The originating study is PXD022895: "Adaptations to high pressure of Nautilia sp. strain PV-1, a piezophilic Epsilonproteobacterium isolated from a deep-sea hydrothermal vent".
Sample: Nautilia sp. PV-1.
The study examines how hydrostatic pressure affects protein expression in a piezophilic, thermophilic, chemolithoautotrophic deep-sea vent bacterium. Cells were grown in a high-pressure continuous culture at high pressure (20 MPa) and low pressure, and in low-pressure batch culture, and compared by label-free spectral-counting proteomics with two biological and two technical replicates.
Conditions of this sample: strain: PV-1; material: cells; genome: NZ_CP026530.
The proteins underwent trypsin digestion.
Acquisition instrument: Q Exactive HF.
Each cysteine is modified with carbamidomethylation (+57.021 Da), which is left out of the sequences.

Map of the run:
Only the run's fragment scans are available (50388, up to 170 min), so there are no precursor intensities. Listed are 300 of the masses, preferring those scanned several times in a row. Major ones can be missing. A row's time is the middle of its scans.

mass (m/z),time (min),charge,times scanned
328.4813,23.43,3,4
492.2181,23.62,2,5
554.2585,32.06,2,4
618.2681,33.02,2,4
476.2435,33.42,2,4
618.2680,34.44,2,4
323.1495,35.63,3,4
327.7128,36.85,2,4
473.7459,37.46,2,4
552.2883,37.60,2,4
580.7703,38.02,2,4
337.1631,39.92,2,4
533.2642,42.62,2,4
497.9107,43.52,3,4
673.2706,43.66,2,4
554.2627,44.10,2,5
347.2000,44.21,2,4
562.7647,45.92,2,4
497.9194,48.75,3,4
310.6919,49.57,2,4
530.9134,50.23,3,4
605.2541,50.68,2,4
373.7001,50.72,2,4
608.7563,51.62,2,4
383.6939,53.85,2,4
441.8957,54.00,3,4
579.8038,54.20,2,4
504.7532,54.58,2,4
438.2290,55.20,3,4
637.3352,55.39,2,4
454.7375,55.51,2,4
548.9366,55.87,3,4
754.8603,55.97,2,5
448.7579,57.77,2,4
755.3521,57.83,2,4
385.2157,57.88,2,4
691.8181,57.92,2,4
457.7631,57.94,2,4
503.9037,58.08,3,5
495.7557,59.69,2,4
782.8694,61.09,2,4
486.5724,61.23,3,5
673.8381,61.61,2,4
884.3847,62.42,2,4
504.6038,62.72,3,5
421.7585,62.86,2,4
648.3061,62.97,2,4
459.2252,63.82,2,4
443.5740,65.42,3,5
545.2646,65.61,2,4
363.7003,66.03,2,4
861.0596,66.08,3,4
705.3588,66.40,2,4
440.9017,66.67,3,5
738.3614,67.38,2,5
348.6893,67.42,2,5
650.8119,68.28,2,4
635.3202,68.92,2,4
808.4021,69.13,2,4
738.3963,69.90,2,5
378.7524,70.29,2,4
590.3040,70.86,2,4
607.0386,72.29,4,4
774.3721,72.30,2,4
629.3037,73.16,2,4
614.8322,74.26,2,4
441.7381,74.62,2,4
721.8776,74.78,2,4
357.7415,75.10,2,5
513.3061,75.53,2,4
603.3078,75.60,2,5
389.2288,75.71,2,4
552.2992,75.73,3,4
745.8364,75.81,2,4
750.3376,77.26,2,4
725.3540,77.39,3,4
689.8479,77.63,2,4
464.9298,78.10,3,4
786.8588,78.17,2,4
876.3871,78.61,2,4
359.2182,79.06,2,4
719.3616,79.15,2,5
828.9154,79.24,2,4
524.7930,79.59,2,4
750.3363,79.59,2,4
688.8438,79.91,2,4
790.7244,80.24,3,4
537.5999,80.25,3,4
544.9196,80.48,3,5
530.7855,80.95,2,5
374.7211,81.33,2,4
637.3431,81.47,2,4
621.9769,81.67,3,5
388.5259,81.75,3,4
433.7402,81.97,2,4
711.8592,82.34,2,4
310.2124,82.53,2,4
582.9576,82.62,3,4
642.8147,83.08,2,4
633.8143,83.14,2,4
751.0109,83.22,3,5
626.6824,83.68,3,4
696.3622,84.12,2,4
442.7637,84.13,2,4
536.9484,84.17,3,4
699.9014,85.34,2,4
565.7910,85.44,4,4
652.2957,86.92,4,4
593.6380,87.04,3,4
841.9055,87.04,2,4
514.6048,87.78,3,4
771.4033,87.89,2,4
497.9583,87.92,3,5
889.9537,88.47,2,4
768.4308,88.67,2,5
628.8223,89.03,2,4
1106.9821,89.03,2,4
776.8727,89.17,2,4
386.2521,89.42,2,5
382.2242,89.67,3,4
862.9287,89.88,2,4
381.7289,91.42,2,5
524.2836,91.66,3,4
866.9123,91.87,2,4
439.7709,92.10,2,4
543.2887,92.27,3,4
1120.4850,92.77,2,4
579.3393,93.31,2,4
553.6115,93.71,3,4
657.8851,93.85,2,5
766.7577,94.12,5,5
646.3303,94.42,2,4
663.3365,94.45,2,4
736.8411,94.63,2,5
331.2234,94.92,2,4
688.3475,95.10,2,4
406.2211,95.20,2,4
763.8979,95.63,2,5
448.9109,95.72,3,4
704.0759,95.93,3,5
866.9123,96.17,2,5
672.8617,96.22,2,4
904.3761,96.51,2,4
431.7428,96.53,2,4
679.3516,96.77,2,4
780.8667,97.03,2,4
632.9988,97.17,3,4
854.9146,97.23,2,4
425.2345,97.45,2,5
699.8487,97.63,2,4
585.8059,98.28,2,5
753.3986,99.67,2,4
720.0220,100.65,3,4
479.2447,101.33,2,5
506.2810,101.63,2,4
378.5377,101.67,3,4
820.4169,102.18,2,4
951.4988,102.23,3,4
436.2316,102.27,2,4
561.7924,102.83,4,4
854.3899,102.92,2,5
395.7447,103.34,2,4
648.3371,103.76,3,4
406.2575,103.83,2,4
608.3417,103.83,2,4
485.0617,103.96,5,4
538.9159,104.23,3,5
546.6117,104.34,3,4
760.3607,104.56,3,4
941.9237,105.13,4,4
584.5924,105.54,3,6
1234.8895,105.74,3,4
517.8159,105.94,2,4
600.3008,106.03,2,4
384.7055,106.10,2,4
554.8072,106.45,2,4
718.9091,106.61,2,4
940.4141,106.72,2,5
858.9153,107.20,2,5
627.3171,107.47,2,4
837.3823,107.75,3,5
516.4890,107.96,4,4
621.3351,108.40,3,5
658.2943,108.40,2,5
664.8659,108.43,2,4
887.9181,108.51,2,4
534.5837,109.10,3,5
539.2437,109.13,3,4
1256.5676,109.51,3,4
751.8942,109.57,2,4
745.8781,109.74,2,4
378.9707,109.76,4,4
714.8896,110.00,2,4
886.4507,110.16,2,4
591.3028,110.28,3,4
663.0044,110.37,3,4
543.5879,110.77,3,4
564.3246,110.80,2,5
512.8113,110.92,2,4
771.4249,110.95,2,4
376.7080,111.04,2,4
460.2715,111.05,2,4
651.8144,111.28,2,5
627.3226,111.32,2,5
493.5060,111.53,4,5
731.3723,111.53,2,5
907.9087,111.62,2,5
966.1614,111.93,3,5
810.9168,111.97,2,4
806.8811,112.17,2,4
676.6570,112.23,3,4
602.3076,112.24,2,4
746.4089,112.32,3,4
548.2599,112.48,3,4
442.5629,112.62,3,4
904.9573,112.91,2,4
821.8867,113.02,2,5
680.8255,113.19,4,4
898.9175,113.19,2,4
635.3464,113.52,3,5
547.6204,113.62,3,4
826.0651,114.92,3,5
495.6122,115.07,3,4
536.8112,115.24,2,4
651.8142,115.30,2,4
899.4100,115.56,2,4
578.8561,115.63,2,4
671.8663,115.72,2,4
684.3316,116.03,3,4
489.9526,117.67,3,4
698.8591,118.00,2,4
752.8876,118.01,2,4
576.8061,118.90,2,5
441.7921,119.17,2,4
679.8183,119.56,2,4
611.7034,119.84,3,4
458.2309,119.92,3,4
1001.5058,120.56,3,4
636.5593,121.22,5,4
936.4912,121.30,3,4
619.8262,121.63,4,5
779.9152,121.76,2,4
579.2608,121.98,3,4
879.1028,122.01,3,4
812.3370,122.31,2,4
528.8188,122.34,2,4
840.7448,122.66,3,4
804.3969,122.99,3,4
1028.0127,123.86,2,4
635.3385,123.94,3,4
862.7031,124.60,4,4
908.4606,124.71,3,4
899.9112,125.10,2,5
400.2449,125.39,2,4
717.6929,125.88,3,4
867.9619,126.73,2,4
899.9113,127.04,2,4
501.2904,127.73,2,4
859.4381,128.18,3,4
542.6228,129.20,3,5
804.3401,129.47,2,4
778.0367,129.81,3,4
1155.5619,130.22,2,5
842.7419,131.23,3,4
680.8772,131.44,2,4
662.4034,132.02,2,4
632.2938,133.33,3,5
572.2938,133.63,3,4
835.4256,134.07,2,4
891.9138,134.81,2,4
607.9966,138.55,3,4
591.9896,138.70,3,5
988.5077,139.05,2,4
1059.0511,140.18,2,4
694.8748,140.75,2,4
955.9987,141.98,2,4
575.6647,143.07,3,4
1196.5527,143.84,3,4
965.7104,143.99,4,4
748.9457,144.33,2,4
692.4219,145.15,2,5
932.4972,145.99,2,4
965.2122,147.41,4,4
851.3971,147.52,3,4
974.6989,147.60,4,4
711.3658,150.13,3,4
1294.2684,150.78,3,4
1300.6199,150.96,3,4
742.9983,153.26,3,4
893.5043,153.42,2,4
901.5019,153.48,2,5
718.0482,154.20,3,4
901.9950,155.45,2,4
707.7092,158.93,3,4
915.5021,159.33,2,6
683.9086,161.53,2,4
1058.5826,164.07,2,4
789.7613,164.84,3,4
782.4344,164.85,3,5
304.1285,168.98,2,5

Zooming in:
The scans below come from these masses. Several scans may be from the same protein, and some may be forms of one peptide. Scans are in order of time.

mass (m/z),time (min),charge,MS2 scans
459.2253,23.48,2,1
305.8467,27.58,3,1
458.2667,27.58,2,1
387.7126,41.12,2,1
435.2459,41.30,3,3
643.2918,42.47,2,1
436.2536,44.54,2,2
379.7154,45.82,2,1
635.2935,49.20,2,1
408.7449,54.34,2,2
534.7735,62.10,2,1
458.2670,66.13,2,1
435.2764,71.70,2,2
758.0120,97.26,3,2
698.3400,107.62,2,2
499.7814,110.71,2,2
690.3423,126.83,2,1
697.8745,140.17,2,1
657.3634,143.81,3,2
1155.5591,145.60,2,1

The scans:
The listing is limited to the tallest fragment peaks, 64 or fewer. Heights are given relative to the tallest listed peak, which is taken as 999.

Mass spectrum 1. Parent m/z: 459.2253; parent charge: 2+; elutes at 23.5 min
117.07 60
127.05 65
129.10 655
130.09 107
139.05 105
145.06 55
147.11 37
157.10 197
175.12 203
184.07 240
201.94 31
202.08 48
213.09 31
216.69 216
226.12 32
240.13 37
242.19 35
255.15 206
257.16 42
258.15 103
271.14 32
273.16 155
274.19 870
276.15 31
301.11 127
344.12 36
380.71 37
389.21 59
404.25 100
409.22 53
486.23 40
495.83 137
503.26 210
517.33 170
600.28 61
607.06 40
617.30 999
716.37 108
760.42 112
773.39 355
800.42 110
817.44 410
Possible identities:
- GSGVNNDVR (99%)
Protein: Carbon monoxide-induced hydrogenase, large subunit (NAMH_1057, B9L9Z8, Nautilia profundicola)
Fragment ions: 617.30 [y5], 274.19 [y2], 129.10 [internal GV-CO], 773.39 [y7], 184.07 [b3-H2O], 503.26 [y4], 175.12 [y1], 157.10 [internal GV], 716.37 [y6], 127.05 [b2-H2O], 600.28 [y5-NH3], 117.07 [a2], 389.21 [y3], 145.06 [b2], 202.08 [b3], 257.16 [y2-NH3], 486.23 [y4-NH3], 344.12 [internal NND], 271.14 [internal GVN]

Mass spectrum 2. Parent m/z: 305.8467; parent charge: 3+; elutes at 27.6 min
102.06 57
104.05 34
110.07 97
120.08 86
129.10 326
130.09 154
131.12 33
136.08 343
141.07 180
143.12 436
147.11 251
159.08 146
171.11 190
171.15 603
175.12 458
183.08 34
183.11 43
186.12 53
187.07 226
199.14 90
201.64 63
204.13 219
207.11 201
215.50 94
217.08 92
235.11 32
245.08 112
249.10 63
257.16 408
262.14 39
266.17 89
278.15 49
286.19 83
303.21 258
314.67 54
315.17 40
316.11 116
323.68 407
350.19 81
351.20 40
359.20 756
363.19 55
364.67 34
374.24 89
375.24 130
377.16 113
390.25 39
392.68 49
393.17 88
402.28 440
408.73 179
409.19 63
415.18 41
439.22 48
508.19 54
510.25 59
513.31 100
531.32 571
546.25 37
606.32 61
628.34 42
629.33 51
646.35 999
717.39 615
Possible identities:
- VVADEVKR (99%)
Protein: Carbon monoxide-induced hydrogenase, large subunit (NAMH_1057, B9L9Z8, Nautilia profundicola)
Fragment ions: 646.35 [y5], 359.20 [y6++], 717.39 [y6], 171.15 [a2], 531.32 [y4], 175.12 [y1], 402.28 [y3], 143.12 [internal VA-CO], 257.16 [y4-H2O++], 323.68 [y5++], 303.21 [y2], 187.07 [internal AD], 171.11 [internal VA], 408.73 [y7++], 159.08 [internal AD-CO], 316.11 [internal ADE], 245.08 [internal DE], 513.31 [y4-H2O], 217.08 [internal DE-CO], 199.14 [b2], 266.17 [y4++], 286.19 [y2-NH3], 350.19 [y6-H2O++], 201.64 [y3++], 102.06 [imm. E], 314.67 [y5-H2O++], 629.33 [y5-NH3], 628.34 [y5-H2O], 415.18 [internal VADE], 315.17 [y5-NH3++]

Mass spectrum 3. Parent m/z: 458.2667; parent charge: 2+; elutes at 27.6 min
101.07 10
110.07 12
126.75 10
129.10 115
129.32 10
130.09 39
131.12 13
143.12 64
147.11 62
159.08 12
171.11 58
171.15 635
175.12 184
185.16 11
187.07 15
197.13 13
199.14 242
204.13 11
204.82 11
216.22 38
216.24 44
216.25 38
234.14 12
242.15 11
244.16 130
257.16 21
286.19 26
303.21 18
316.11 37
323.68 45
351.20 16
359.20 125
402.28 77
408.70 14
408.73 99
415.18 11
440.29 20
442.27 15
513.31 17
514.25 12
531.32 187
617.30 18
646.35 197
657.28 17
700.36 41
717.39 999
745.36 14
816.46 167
Same neutral mass as scan 2, in a different charge state and at about the same time. Shared peaks include that scan's y2, y3, y4, y5, y5++, y6, y6++ and y7++.
Possible identities:
- VVADEVKR (99%)
Protein: Carbon monoxide-induced hydrogenase, large subunit (NAMH_1057, B9L9Z8, Nautilia profundicola)
Fragment ions: 717.39 [y6], 171.15 [a2], 199.14 [b2], 646.35 [y5], 531.32 [y4], 175.12 [y1], 816.46 [y7], 359.20 [y6++], 408.73 [y7++], 402.28 [y3], 143.12 [internal VA-CO], 171.11 [internal VA], 323.68 [y5++], 700.36 [y6-NH3], 316.11 [internal ADE], 286.19 [y2-NH3], 257.16 [y4-H2O++], 303.21 [y2], 513.31 [y4-H2O], 187.07 [internal AD], 159.08 [internal AD-CO], 514.25 [b5], 415.18 [internal VADE]

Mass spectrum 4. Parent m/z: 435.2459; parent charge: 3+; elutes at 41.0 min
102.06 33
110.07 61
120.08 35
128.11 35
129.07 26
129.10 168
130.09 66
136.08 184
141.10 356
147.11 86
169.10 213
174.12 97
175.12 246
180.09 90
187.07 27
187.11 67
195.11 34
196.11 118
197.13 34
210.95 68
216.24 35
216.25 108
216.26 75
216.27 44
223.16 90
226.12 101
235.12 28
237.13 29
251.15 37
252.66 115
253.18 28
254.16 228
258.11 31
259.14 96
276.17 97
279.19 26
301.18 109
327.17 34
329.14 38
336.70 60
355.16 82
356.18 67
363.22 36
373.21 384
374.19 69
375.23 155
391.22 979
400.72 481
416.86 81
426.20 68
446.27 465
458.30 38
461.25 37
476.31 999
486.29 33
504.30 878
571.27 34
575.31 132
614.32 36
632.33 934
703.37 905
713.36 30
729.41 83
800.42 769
Possible identities:
- RPHIPAGEAVTR (99%)
Protein: Carbon monoxide-induced hydrogenase, large subunit (NAMH_1057, B9L9Z8, Nautilia profundicola)
Fragment ions: 476.31 [a4], 391.22 [b3], 632.33 [y6], 703.37 [y7], 504.30 [b4], 800.42 [y8], 400.72 [y8++], 446.27 [y4], 373.21 [b3-H2O], 141.10 [internal PA-CO], 175.12 [y1], 254.16 [b2], 169.10 [internal PA], 375.23 [y3], 575.31 [y5], 196.11 [b3++], 252.66 [b4++], 301.18 [b5++], 226.12 [internal PAG], 276.17 [y2], 259.14 [y2-NH3], 223.16 [internal HI-CO], 729.41 [b7], 355.16 [internal PAGE], 374.19 [b3-NH3], 426.20 [internal PAGEA], 187.11 [b3-H2O++], 110.07 [imm. H], 336.70 [b6++], 329.14 [internal AGEA], 251.15 [internal HI], 363.22 [a3], 614.32 [y6-H2O], 102.06 [imm. E], 486.29 [b4-H2O], 258.11 [internal AGE], 237.13 [b2-NH3], 235.12 [internal PH], 187.07 [internal GE], 129.07 [internal AG]

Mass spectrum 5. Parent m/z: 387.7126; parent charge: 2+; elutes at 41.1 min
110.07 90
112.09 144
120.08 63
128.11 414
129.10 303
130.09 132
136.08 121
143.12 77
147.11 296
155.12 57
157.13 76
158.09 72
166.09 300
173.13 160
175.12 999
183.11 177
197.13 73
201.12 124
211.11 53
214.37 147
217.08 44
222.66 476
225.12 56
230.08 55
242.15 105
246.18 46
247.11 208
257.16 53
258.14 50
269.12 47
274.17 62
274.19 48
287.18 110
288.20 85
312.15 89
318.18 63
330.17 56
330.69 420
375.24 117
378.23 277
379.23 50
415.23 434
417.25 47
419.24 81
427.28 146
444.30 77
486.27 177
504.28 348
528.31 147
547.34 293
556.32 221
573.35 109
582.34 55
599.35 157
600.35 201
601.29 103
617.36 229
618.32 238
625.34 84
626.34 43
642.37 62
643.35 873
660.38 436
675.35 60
Possible identities:
- VM[+15.9949]IPGNK (90%)
Protein: Carbon monoxide-induced hydrogenase, large subunit (NAMH_1057, B9L9Z8, Nautilia profundicola)
Fragment ions: 415.23 [y4], 129.10 [y1-H2O], 147.11 [y1], 247.11 [b2], 183.11 [b2-CH4SO], 528.31 [y5], 130.09 [y1-NH3], 318.18 [y3], 675.35 [y6]

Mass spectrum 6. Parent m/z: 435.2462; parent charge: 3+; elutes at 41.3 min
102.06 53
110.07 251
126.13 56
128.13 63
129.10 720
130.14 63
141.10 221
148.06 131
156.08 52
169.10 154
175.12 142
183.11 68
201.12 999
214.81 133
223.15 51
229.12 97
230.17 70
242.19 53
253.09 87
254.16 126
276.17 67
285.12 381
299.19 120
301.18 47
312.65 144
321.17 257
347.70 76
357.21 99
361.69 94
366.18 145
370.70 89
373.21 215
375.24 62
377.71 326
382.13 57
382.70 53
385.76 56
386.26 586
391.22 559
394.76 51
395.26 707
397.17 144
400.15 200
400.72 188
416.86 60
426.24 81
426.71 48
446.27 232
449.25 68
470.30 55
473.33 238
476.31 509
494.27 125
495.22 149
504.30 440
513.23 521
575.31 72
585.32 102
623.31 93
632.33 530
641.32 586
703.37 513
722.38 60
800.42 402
The same precursor as scan 4 and at about the same time. Shared peaks include that scan's y2, y3, y4, y5, y6, y7, y8 and y8++.
Possible identities:
- RPHIPAGEAVTR (99%)
Protein: Carbon monoxide-induced hydrogenase, large subunit (NAMH_1057, B9L9Z8, Nautilia profundicola)
Fragment ions: 391.22 [b3], 632.33 [y6], 703.37 [y7], 476.31 [a4], 504.30 [b4], 800.42 [y8], 110.07 [imm. H], 446.27 [y4], 373.21 [b3-H2O], 400.72 [y8++], 175.12 [y1], 254.16 [b2], 575.31 [y5], 276.17 [y2], 375.24 [y3], 102.06 [imm. E], 301.18 [b5++]

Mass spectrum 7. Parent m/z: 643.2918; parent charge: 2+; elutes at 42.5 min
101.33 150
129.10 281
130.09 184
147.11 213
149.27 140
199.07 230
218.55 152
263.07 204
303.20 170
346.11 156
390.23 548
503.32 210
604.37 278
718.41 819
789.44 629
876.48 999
Possible identities:
- M[+15.9949]DM[+15.9949]SANTLSGVK (99%)
Protein: Carbon monoxide-induced hydrogenase, large subunit (NAMH_1057, B9L9Z8, Nautilia profundicola)
Fragment ions: 876.48 [y9], 718.41 [y7], 789.44 [y8], 390.23 [y4], 129.10 [y1-H2O], 604.37 [y6], 199.07 [b2-CH4SO], 147.11 [y1], 503.32 [y5], 263.07 [b2], 130.09 [y1-NH3], 303.20 [y3], 346.11 [b3-CH4SO]

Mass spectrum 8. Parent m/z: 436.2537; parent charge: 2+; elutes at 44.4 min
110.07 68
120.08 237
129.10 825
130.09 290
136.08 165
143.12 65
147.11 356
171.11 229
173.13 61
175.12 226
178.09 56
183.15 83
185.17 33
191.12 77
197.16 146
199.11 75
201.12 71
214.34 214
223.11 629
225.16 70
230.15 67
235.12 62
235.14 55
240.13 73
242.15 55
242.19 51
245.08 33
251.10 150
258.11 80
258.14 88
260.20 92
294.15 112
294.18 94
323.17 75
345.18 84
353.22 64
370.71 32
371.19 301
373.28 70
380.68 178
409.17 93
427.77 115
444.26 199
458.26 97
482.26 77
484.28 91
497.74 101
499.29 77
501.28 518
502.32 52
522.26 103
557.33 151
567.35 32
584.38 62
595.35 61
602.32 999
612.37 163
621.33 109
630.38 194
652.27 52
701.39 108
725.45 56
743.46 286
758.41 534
Possible identities:
- LGVTGPTAR (99%)
Protein: Carbon monoxide-induced hydrogenase, large subunit (NAMH_1057, B9L9Z8, Nautilia profundicola)
Fragment ions: 602.32 [y6], 758.41 [y8], 501.28 [y5], 171.11 [b2], 175.12 [y1], 444.26 [y4], 701.39 [y7], 258.14 [internal GVT], 240.13 [internal GVT-H2O], 143.12 [a2], 353.22 [b4-H2O], 242.19 [a3], 370.71 [y8-H2O++]

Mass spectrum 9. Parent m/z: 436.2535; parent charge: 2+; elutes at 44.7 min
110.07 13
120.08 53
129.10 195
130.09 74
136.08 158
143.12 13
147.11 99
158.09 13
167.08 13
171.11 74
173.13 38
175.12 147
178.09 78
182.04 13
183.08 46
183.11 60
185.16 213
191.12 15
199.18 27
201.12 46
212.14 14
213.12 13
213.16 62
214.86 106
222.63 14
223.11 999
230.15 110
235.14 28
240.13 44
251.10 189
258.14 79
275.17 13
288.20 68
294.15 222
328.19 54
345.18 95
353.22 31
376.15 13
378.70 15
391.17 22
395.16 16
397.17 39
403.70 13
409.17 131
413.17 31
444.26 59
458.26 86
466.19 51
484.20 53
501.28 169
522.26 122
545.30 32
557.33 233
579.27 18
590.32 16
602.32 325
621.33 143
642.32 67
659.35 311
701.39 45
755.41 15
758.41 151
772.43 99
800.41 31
The same precursor as scan 8 and at about the same time. Recurring here: scan 8's b2, y1, y4, y5, y6, y7 and y8.
Possible identities:
- LGVTGPTAR (99%)
Protein: Carbon monoxide-induced hydrogenase, large subunit (NAMH_1057, B9L9Z8, Nautilia profundicola)
Fragment ions: 602.32 [y6], 501.28 [y5], 758.41 [y8], 175.12 [y1], 171.11 [b2], 444.26 [y4], 701.39 [y7], 353.22 [b4-H2O], 222.63 [y4++], 158.09 [y1-NH3], 143.12 [a2]

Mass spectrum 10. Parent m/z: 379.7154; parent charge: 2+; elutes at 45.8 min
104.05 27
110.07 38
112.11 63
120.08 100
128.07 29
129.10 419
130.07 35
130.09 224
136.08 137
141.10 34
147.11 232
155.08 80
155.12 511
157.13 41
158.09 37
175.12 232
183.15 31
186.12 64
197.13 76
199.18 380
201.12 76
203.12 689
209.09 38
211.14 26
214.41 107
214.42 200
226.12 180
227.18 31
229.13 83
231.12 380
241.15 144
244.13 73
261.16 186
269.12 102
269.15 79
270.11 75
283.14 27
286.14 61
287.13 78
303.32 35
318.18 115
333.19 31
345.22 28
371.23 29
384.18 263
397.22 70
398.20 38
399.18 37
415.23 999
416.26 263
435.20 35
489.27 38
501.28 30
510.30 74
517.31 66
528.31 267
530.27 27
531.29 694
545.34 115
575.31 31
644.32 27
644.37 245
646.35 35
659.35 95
Compared with scan 5, this peptide measures about 15.99 Da lighter. Shared peaks include that scan's y1, y3, y4 and y5. Moved by the same mass: scan 5's b2 to 231.12, y6 to 659.35.
Possible identities:
- VMIPGNK (99%)
Protein: Carbon monoxide-induced hydrogenase, large subunit (NAMH_1057, B9L9Z8, Nautilia profundicola)
Fragment ions: 415.23 [y4], 203.12 [a2], 129.10 [y1-H2O], 231.12 [b2], 528.31 [y5], 147.11 [y1], 130.09 [y1-NH3], 261.16 [y2], 318.18 [y3], 269.12 [internal PGN], 659.35 [y6], 244.13 [y2-NH3], 397.22 [y4-H2O], 398.20 [y4-NH3], 104.05 [imm. M]
Likely interfering peptide: IIDAVAR (2+, m/z 379.23): 175.12 [y1], 227.18 [b2], 345.22 [y3], 416.26 [y4], 531.29 [y5], 644.37 [y6]

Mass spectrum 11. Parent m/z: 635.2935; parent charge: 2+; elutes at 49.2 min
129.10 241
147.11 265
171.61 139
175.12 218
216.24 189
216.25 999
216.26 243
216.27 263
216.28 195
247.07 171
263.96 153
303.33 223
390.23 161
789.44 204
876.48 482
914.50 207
Against scan 7, the neutral mass is about 16.00 Da lighter. Recurring here: scan 7's y1, y4, y8 and y9. Moved by the same mass: that scan's b2 to 247.07.
Possible identities:
- MDM[+15.9949]SANTLSGVK (85%)
- something else (15%)
Protein: Carbon monoxide-induced hydrogenase, large subunit (NAMH_1057, B9L9Z8, Nautilia profundicola)
Fragment ions: 876.48 [y9], 147.11 [y1], 129.10 [y1-H2O], 789.44 [y8], 247.07 [b2], 390.23 [y4]

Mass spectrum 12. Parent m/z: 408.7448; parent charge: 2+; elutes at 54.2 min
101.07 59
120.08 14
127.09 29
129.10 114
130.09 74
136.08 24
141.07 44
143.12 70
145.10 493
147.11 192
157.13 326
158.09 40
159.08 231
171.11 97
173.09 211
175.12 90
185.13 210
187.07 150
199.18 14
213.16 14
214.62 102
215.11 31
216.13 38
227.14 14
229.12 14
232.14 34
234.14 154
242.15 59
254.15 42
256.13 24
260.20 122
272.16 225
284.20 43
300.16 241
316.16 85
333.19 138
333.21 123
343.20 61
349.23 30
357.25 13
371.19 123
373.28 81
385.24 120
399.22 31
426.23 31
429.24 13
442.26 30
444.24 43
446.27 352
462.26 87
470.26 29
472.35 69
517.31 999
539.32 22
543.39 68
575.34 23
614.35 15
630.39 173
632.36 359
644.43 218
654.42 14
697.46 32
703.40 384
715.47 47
Possible identities:
- IAGIEVSK (99%)
Protein: Carbon monoxide-induced hydrogenase, large subunit (NAMH_1057, B9L9Z8, Nautilia profundicola)
Fragment ions: 703.40 [y7], 632.36 [y6], 157.13 [a2], 185.13 [b2], 147.11 [y1], 234.14 [y2], 333.21 [y3], 129.10 [y1-H2O], 462.26 [y4], 130.09 [y1-NH3], 343.20 [y7-H2O++], 242.15 [b3], 444.24 [y4-H2O], 216.13 [y2-H2O], 399.22 [internal GIEV], 575.34 [y5], 614.35 [y6-H2O]
Likely interfering peptide: DAIALTGR (2+, m/z 408.73): 175.12 [y1], 187.07 [b2], 232.14 [y2], 300.16 [b3], 333.19 [y3], 371.19 [b4], 446.27 [y4], 517.31 [y5], 630.39 [y6]

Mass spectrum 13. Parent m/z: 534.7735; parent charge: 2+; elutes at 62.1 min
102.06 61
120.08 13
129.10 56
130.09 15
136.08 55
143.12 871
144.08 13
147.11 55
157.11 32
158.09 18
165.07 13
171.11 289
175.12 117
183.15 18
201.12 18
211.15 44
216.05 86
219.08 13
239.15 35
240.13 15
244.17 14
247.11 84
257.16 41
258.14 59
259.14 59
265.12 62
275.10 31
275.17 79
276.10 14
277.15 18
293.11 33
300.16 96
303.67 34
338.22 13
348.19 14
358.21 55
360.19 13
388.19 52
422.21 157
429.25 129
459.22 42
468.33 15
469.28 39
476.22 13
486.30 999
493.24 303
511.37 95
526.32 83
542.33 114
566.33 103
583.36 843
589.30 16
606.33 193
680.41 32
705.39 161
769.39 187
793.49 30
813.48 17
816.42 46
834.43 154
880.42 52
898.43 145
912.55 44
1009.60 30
Possible identities:
- GIEYLAM[+15.9949]QK (99%)
Protein: Carbon monoxide-induced hydrogenase, large subunit (NAMH_1057, B9L9Z8, Nautilia profundicola)
Fragment ions: 143.12 [a2], 493.24 [y4], 171.11 [b2], 606.33 [y5], 769.39 [y6], 705.39 [y6-CH4SO], 422.21 [y3], 834.43 [y7-CH4SO], 898.43 [y7], 429.25 [y4-CH4SO], 542.33 [y5-CH4SO], 300.16 [b3], 275.17 [y2], 102.06 [imm. E], 258.14 [y2-NH3], 129.10 [y1-H2O], 136.08 [imm. Y], 358.21 [y3-CH4SO], 147.11 [y1], 880.42 [y7-H2O], 257.16 [y2-H2O], 303.67 [y5++], 589.30 [y5-NH3], 130.09 [y1-NH3], 348.19 [internal YLA], 476.22 [y4-NH3]
Likely interfering peptide: RVVIDPITR (2+, m/z 534.83): 175.12 [y1], 468.33 [b4], 486.30 [y4], 583.36 [b5], 680.41 [b6], 793.49 [b7], 813.48 [y7], 912.55 [y8]

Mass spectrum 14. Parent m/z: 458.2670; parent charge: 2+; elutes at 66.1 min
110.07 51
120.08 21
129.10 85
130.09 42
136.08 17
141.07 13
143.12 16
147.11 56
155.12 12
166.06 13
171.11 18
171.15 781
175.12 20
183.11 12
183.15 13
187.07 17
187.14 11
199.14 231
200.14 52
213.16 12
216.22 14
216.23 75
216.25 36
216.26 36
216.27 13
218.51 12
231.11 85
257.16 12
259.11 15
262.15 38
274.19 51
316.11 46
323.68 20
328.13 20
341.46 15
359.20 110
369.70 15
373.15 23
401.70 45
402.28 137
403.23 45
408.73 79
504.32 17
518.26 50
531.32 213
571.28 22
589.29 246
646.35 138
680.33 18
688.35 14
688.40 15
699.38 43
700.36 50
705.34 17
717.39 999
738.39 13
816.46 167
Same precursor as scan 3, but 39 min later. Shared peaks include scan 3's y3, y4, y5, y5++, y6, y6++, y7 and y7++.
Possible identities:
- VVADEVKR (95%)
Protein: Carbon monoxide-induced hydrogenase, large subunit (NAMH_1057, B9L9Z8, Nautilia profundicola)
Fragment ions: 717.39 [y6], 171.15 [a2], 199.14 [b2], 531.32 [y4], 816.46 [y7], 646.35 [y5], 402.28 [y3], 359.20 [y6++], 408.73 [y7++], 700.36 [y6-NH3], 316.11 [internal ADE], 699.38 [y6-H2O], 175.12 [y1], 323.68 [y5++], 171.11 [internal VA], 187.07 [internal AD], 143.12 [internal VA-CO], 257.16 [y4-H2O++]

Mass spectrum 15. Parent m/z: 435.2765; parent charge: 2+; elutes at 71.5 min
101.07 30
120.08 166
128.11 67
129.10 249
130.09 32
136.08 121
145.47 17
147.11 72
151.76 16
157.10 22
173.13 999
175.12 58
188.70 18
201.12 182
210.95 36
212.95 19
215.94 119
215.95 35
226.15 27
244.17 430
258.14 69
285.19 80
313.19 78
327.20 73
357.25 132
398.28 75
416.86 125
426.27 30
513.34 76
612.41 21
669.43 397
Possible identities:
- TVGVGVLPK (99%)
Protein: Carbon monoxide-induced hydrogenase, large subunit (NAMH_1057, B9L9Z8, Nautilia profundicola)
Fragment ions: 173.13 [a2], 244.17 [y2], 669.43 [y7], 129.10 [y1-H2O], 201.12 [b2], 357.25 [y3], 313.19 [internal VGVG], 513.34 [y5], 147.11 [y1], 258.14 [b3], 130.09 [y1-NH3], 426.27 [precursor-H2O++], 226.15 [y2-H2O], 157.10 [internal VG], 612.41 [y6]

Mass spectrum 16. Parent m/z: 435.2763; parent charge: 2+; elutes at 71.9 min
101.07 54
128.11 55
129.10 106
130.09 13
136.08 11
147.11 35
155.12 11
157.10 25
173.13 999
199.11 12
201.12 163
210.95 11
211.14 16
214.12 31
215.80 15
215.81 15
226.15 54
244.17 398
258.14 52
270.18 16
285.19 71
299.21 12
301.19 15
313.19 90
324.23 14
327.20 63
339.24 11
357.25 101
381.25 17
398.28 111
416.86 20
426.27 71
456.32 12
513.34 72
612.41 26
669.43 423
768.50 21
The same precursor as scan 15 and at about the same time. Recurring here: scan 15's b2, b3, y1, y2, y3, y5, y6 and y7.
Possible identities:
- TVGVGVLPK (99%)
Protein: Carbon monoxide-induced hydrogenase, large subunit (NAMH_1057, B9L9Z8, Nautilia profundicola)
Fragment ions: 173.13 [a2], 669.43 [y7], 244.17 [y2], 201.12 [b2], 129.10 [y1-H2O], 357.25 [y3], 313.19 [internal VGVG], 513.34 [y5], 426.27 [precursor-H2O++], 226.15 [y2-H2O], 258.14 [b3], 147.11 [y1], 214.12 [internal GVG], 612.41 [y6], 157.10 [internal VG], 768.50 [y8], 270.18 [internal GVL], 211.14 [internal LP], 130.09 [y1-NH3], 456.32 [y4], 339.24 [y3-H2O]

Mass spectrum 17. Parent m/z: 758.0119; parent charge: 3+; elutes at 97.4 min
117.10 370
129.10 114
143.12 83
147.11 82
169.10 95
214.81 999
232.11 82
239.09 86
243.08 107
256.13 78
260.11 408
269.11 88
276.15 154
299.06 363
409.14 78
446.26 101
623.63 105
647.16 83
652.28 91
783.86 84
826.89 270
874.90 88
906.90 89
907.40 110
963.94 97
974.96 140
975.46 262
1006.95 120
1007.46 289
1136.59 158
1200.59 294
Possible identities:
- VCSLCSNNHPFTYVM[+15.9949]AVEK (90%)
Protein: Carbon monoxide-induced hydrogenase, large subunit (NAMH_1057, B9L9Z8, Nautilia profundicola)
Fragment ions: 260.11 [b2], 1200.59 [y10], 826.89 [y14++], 975.46 [y17-CH4SO++ M+1], 1136.59 [y10-CH4SO], 276.15 [y2], 974.96 [y17-CH4SO++], 1006.95 [y17++], 129.10 [y1-H2O], 907.40 [y15++ M+1], 446.26 [y4], 906.90 [y15++], 874.90 [y15-CH4SO++], 147.11 [y1], 232.11 [a2]

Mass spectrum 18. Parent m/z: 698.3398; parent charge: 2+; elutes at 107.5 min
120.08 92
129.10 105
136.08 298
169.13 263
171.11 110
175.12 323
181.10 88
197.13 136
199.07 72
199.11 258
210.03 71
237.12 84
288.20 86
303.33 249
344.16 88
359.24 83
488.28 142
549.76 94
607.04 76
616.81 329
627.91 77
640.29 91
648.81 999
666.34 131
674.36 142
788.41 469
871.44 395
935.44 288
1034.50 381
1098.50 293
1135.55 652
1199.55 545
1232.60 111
Possible identities:
- VPTYM[+15.9949]NWEALR (99%)
Protein: Carbon monoxide-induced hydrogenase, large subunit (NAMH_1057, B9L9Z8, Nautilia profundicola)
Fragment ions: 648.81 [y10++], 1135.55 [y9-CH4SO], 1199.55 [y9], 788.41 [y6], 871.44 [y7-CH4SO], 1034.50 [y8-CH4SO], 616.81 [y10-CH4SO++], 175.12 [y1], 136.08 [imm. Y], 1098.50 [y8], 935.44 [y7], 169.13 [a2], 199.11 [internal PT], 488.28 [y4], 674.36 [y5], 197.13 [b2], 666.34 [precursor-CH4SO++], 1232.60 [y10-CH4SO], 171.11 [internal PT-CO], 549.76 [y8++], 640.29 [y10-NH3++], 181.10 [internal PT-H2O], 288.20 [y2], 359.24 [y3]

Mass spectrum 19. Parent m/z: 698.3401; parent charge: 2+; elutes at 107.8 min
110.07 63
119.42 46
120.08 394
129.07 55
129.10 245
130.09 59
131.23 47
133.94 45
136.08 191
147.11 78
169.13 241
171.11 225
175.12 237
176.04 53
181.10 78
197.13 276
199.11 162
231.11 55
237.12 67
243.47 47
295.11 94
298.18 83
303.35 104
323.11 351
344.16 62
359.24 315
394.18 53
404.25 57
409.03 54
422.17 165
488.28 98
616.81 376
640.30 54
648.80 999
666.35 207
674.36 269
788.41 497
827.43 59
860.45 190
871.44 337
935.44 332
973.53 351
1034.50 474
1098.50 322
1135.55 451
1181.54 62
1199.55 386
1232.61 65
Same precursor as scan 18 and at about the same time. Recurring here: scan 18's y3, y4, y5, y6, y7, y8, y9 and y10++.
Possible identities:
- VPTYM[+15.9949]NWEALR (99%)
Protein: Carbon monoxide-induced hydrogenase, large subunit (NAMH_1057, B9L9Z8, Nautilia profundicola)
Fragment ions: 648.80 [y10++], 788.41 [y6], 1034.50 [y8-CH4SO], 1135.55 [y9-CH4SO], 1199.55 [y9], 616.81 [y10-CH4SO++], 871.44 [y7-CH4SO], 935.44 [y7], 1098.50 [y8], 359.24 [y3], 197.13 [b2], 674.36 [y5], 169.13 [a2], 175.12 [y1], 171.11 [internal PT-CO], 136.08 [imm. Y], 199.11 [internal PT], 488.28 [y4], 298.18 [b3], 181.10 [internal PT-H2O], 1232.61 [y10-CH4SO], 1181.54 [y9-H2O], 640.30 [y10-NH3++]

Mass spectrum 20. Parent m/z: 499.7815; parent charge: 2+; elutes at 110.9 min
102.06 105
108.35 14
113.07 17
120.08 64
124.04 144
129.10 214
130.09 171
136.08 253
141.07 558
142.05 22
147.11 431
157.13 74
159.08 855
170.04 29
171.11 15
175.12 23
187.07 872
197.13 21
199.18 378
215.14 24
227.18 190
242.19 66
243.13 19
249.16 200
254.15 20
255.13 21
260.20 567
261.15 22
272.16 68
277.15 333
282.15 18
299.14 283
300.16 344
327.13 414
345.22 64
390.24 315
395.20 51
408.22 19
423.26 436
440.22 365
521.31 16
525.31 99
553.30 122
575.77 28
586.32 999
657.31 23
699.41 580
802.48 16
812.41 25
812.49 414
Possible identities:
- GELIYYLK (99%)
Protein: Carbon monoxide-induced hydrogenase, large subunit (NAMH_1057, B9L9Z8, Nautilia profundicola)
Fragment ions: 586.32 [y4], 187.07 [b2], 159.08 [a2], 699.41 [y5], 260.20 [y2], 423.26 [y3], 147.11 [y1], 327.13 [internal YY], 812.49 [y6], 199.18 [internal LI-CO], 440.22 [internal IYY], 300.16 [b3], 277.15 [internal IY], 390.24 [internal LIY], 299.14 [internal YY-CO], 136.08 [imm. Y], 129.10 [y1-H2O], 249.16 [internal IY-CO], 227.18 [internal LI], 130.09 [y1-NH3], 553.30 [internal LIYY], 102.06 [imm. E], 272.16 [a3], 242.19 [y2-H2O], 215.14 [internal EL-CO], 243.13 [internal EL], 282.15 [b3-H2O]

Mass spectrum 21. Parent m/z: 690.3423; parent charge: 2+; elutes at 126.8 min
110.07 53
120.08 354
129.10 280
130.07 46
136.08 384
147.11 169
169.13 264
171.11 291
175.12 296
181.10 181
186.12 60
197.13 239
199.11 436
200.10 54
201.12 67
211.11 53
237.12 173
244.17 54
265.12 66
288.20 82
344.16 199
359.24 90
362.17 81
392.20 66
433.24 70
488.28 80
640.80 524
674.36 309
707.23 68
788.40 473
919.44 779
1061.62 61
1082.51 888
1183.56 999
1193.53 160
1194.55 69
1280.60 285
Compared with scan 18, the neutral mass is about 15.99 Da lighter. The peaks in common include scan 18's b2, y1, y2, y3, y4, y5 and y6. Shifted by that mass, divided by the ion's charge: scan 18's y7 to 919.44, y8 to 1082.51, y9 to 1183.56, y10++ to 640.80.
Possible identities:
- VPTYMNWEALR (99%)
Protein: Carbon monoxide-induced hydrogenase, large subunit (NAMH_1057, B9L9Z8, Nautilia profundicola)
Fragment ions: 1183.56 [y9], 1082.51 [y8], 919.44 [y7], 640.80 [y10++], 788.40 [y6], 199.11 [internal PT], 136.08 [imm. Y], 674.36 [y5], 175.12 [y1], 171.11 [internal PT-CO], 1280.60 [y10], 169.13 [a2], 197.13 [b2], 344.16 [internal PTY-H2O], 181.10 [internal PT-H2O], 237.12 [internal TY-CO], 359.24 [y3], 288.20 [y2], 362.17 [internal PTY], 488.28 [y4], 265.12 [internal TY]

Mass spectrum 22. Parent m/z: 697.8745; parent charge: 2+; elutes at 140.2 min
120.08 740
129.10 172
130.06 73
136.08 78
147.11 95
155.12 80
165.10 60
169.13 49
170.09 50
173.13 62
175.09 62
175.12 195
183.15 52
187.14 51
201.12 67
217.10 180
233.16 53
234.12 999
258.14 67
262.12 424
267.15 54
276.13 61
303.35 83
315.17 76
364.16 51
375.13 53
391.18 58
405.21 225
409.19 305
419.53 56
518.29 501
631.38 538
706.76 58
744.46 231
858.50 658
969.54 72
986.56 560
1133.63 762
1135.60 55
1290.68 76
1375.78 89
Possible identities:
- NFFQNLILTER (99%)
Protein: Carbon monoxide-induced hydrogenase, large subunit (NAMH_1057, B9L9Z8, Nautilia profundicola)
Fragment ions: 234.12 [a2], 1133.63 [y9], 120.08 [imm. F], 858.50 [y7], 986.56 [y8], 631.38 [y5], 518.29 [y4], 262.12 [b2], 409.19 [b3], 744.46 [y6], 405.21 [y3], 175.12 [y1], 969.54 [y8-NH3], 276.13 [internal FQ], 391.18 [b3-H2O]

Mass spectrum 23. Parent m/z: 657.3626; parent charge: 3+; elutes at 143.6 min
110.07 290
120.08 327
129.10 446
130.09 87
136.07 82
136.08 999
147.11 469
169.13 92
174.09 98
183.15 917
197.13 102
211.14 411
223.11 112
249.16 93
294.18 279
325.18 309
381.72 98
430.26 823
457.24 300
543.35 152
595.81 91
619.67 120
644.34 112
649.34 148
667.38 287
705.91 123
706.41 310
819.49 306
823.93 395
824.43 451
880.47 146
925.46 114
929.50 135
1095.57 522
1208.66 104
Possible identities:
- IPIGPFHIGLEEPIYFK (99%)
Protein: Carbon monoxide-induced hydrogenase, large subunit (NAMH_1057, B9L9Z8, Nautilia profundicola)
Fragment ions: 136.08 [imm. Y], 183.15 [a2], 1095.57 [y9], 147.11 [y1], 824.43 [y14++ M+1], 129.10 [y1-H2O], 211.14 [b2], 823.93 [y14++], 120.08 [imm. F], 457.24 [y3], 110.07 [imm. H], 667.38 [y5], 294.18 [y2], 649.34 [internal PIGPFH], 880.47 [y15++], 619.67 [y16+++], 925.46 [y7], 1208.66 [y10], 381.72 [b7++], 130.09 [y1-NH3]

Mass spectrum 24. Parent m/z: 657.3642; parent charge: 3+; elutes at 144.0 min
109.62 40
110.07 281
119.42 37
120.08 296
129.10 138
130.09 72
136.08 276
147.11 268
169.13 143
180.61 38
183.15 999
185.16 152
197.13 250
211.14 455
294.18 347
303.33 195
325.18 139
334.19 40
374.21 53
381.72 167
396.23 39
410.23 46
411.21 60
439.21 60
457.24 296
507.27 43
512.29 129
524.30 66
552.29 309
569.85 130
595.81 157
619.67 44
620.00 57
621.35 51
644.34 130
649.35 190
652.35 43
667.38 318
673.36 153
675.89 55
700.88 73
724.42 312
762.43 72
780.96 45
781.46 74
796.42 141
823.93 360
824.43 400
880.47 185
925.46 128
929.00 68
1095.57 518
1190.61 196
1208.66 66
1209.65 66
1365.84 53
The same precursor as scan 23 and at about the same time. The peaks in common include that scan's y2, y3, y5, y7, y9, y10, y14++ and y15++.
Possible identities:
- IPIGPFHIGLEEPIYFK (99%)
Protein: Carbon monoxide-induced hydrogenase, large subunit (NAMH_1057, B9L9Z8, Nautilia profundicola)
Fragment ions: 183.15 [a2], 1095.57 [y9], 211.14 [b2], 824.43 [y14++ M+1], 823.93 [y14++], 294.18 [y2], 667.38 [y5], 552.29 [internal PFHIG], 457.24 [y3], 120.08 [imm. F], 110.07 [imm. H], 136.08 [imm. Y], 147.11 [y1], 649.35 [internal PIGPFH], 880.47 [y15++], 381.72 [b7++], 673.36 [y11++], 796.42 [y6], 129.10 [y1-H2O], 512.29 [internal PIGPF], 925.46 [y7], 700.88 [b13++], 762.43 [b7], 130.09 [y1-NH3], 929.00 [y16++], 1209.65 [y10 M+1], 1208.66 [y10], 439.21 [internal GPFH], 374.21 [internal PIY], 652.35 [b12++], 334.19 [y5++]

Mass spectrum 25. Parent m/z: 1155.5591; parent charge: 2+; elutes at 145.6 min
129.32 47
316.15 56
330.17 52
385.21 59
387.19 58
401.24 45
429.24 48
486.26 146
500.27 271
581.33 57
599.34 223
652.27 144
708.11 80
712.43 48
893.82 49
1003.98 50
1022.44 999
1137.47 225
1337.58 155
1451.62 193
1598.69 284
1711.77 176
Possible identities: none found

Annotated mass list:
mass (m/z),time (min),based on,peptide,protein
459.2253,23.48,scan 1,GSGVNNDVR,"Carbon monoxide-induced hydrogenase, large subunit (B9L9Z8)"
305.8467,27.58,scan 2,VVADEVKR,"Carbon monoxide-induced hydrogenase, large subunit (B9L9Z8)"
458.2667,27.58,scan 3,VVADEVKR,"Carbon monoxide-induced hydrogenase, large subunit (B9L9Z8)"
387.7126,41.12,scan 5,VM[+15.9949]IPGNK,"Carbon monoxide-induced hydrogenase, large subunit (B9L9Z8)"
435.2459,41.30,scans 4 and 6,RPHIPAGEAVTR,"Carbon monoxide-induced hydrogenase, large subunit (B9L9Z8)"
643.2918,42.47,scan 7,M[+15.9949]DM[+15.9949]SANTLSGVK,"Carbon monoxide-induced hydrogenase, large subunit (B9L9Z8)"
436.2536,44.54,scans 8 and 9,LGVTGPTAR,"Carbon monoxide-induced hydrogenase, large subunit (B9L9Z8)"
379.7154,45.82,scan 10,VMIPGNK,"Carbon monoxide-induced hydrogenase, large subunit (B9L9Z8)"
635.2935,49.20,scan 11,MDM[+15.9949]SANTLSGVK,"Carbon monoxide-induced hydrogenase, large subunit (B9L9Z8)"
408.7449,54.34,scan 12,IAGIEVSK,"Carbon monoxide-induced hydrogenase, large subunit (B9L9Z8)"
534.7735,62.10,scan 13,GIEYLAM[+15.9949]QK,"Carbon monoxide-induced hydrogenase, large subunit (B9L9Z8)"
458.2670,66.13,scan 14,VVADEVKR,"Carbon monoxide-induced hydrogenase, large subunit (B9L9Z8)"
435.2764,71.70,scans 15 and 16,TVGVGVLPK,"Carbon monoxide-induced hydrogenase, large subunit (B9L9Z8)"
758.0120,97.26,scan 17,VCSLCSNNHPFTYVM[+15.9949]AVEK,"Carbon monoxide-induced hydrogenase, large subunit (B9L9Z8)"
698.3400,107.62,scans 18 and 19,VPTYM[+15.9949]NWEALR,"Carbon monoxide-induced hydrogenase, large subunit (B9L9Z8)"
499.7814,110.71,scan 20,GELIYYLK,"Carbon monoxide-induced hydrogenase, large subunit (B9L9Z8)"
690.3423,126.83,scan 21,VPTYMNWEALR,"Carbon monoxide-induced hydrogenase, large subunit (B9L9Z8)"
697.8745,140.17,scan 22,NFFQNLILTER,"Carbon monoxide-induced hydrogenase, large subunit (B9L9Z8)"
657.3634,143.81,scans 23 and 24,IPIGPFHIGLEEPIYFK,"Carbon monoxide-induced hydrogenase, large subunit (B9L9Z8)"
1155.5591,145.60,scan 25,unassigned,-

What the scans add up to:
- Scans 1, 2, 3, 4, 5, 6, 7, 8, 9, 10, 11, 12, 13, 14, 15, 16, 17, 18, 19, 20, 21, 22, 23 and 24: 14 peptides of Carbon monoxide-induced hydrogenase, large subunit (NAMH_1057, B9L9Z8, Nautilia profundicola). These scans cover residues 5-21, 42-88, 95-102, 145-156, 195-203, 209-226, 284-295, 301-308 and 322-339 of its 359 residues.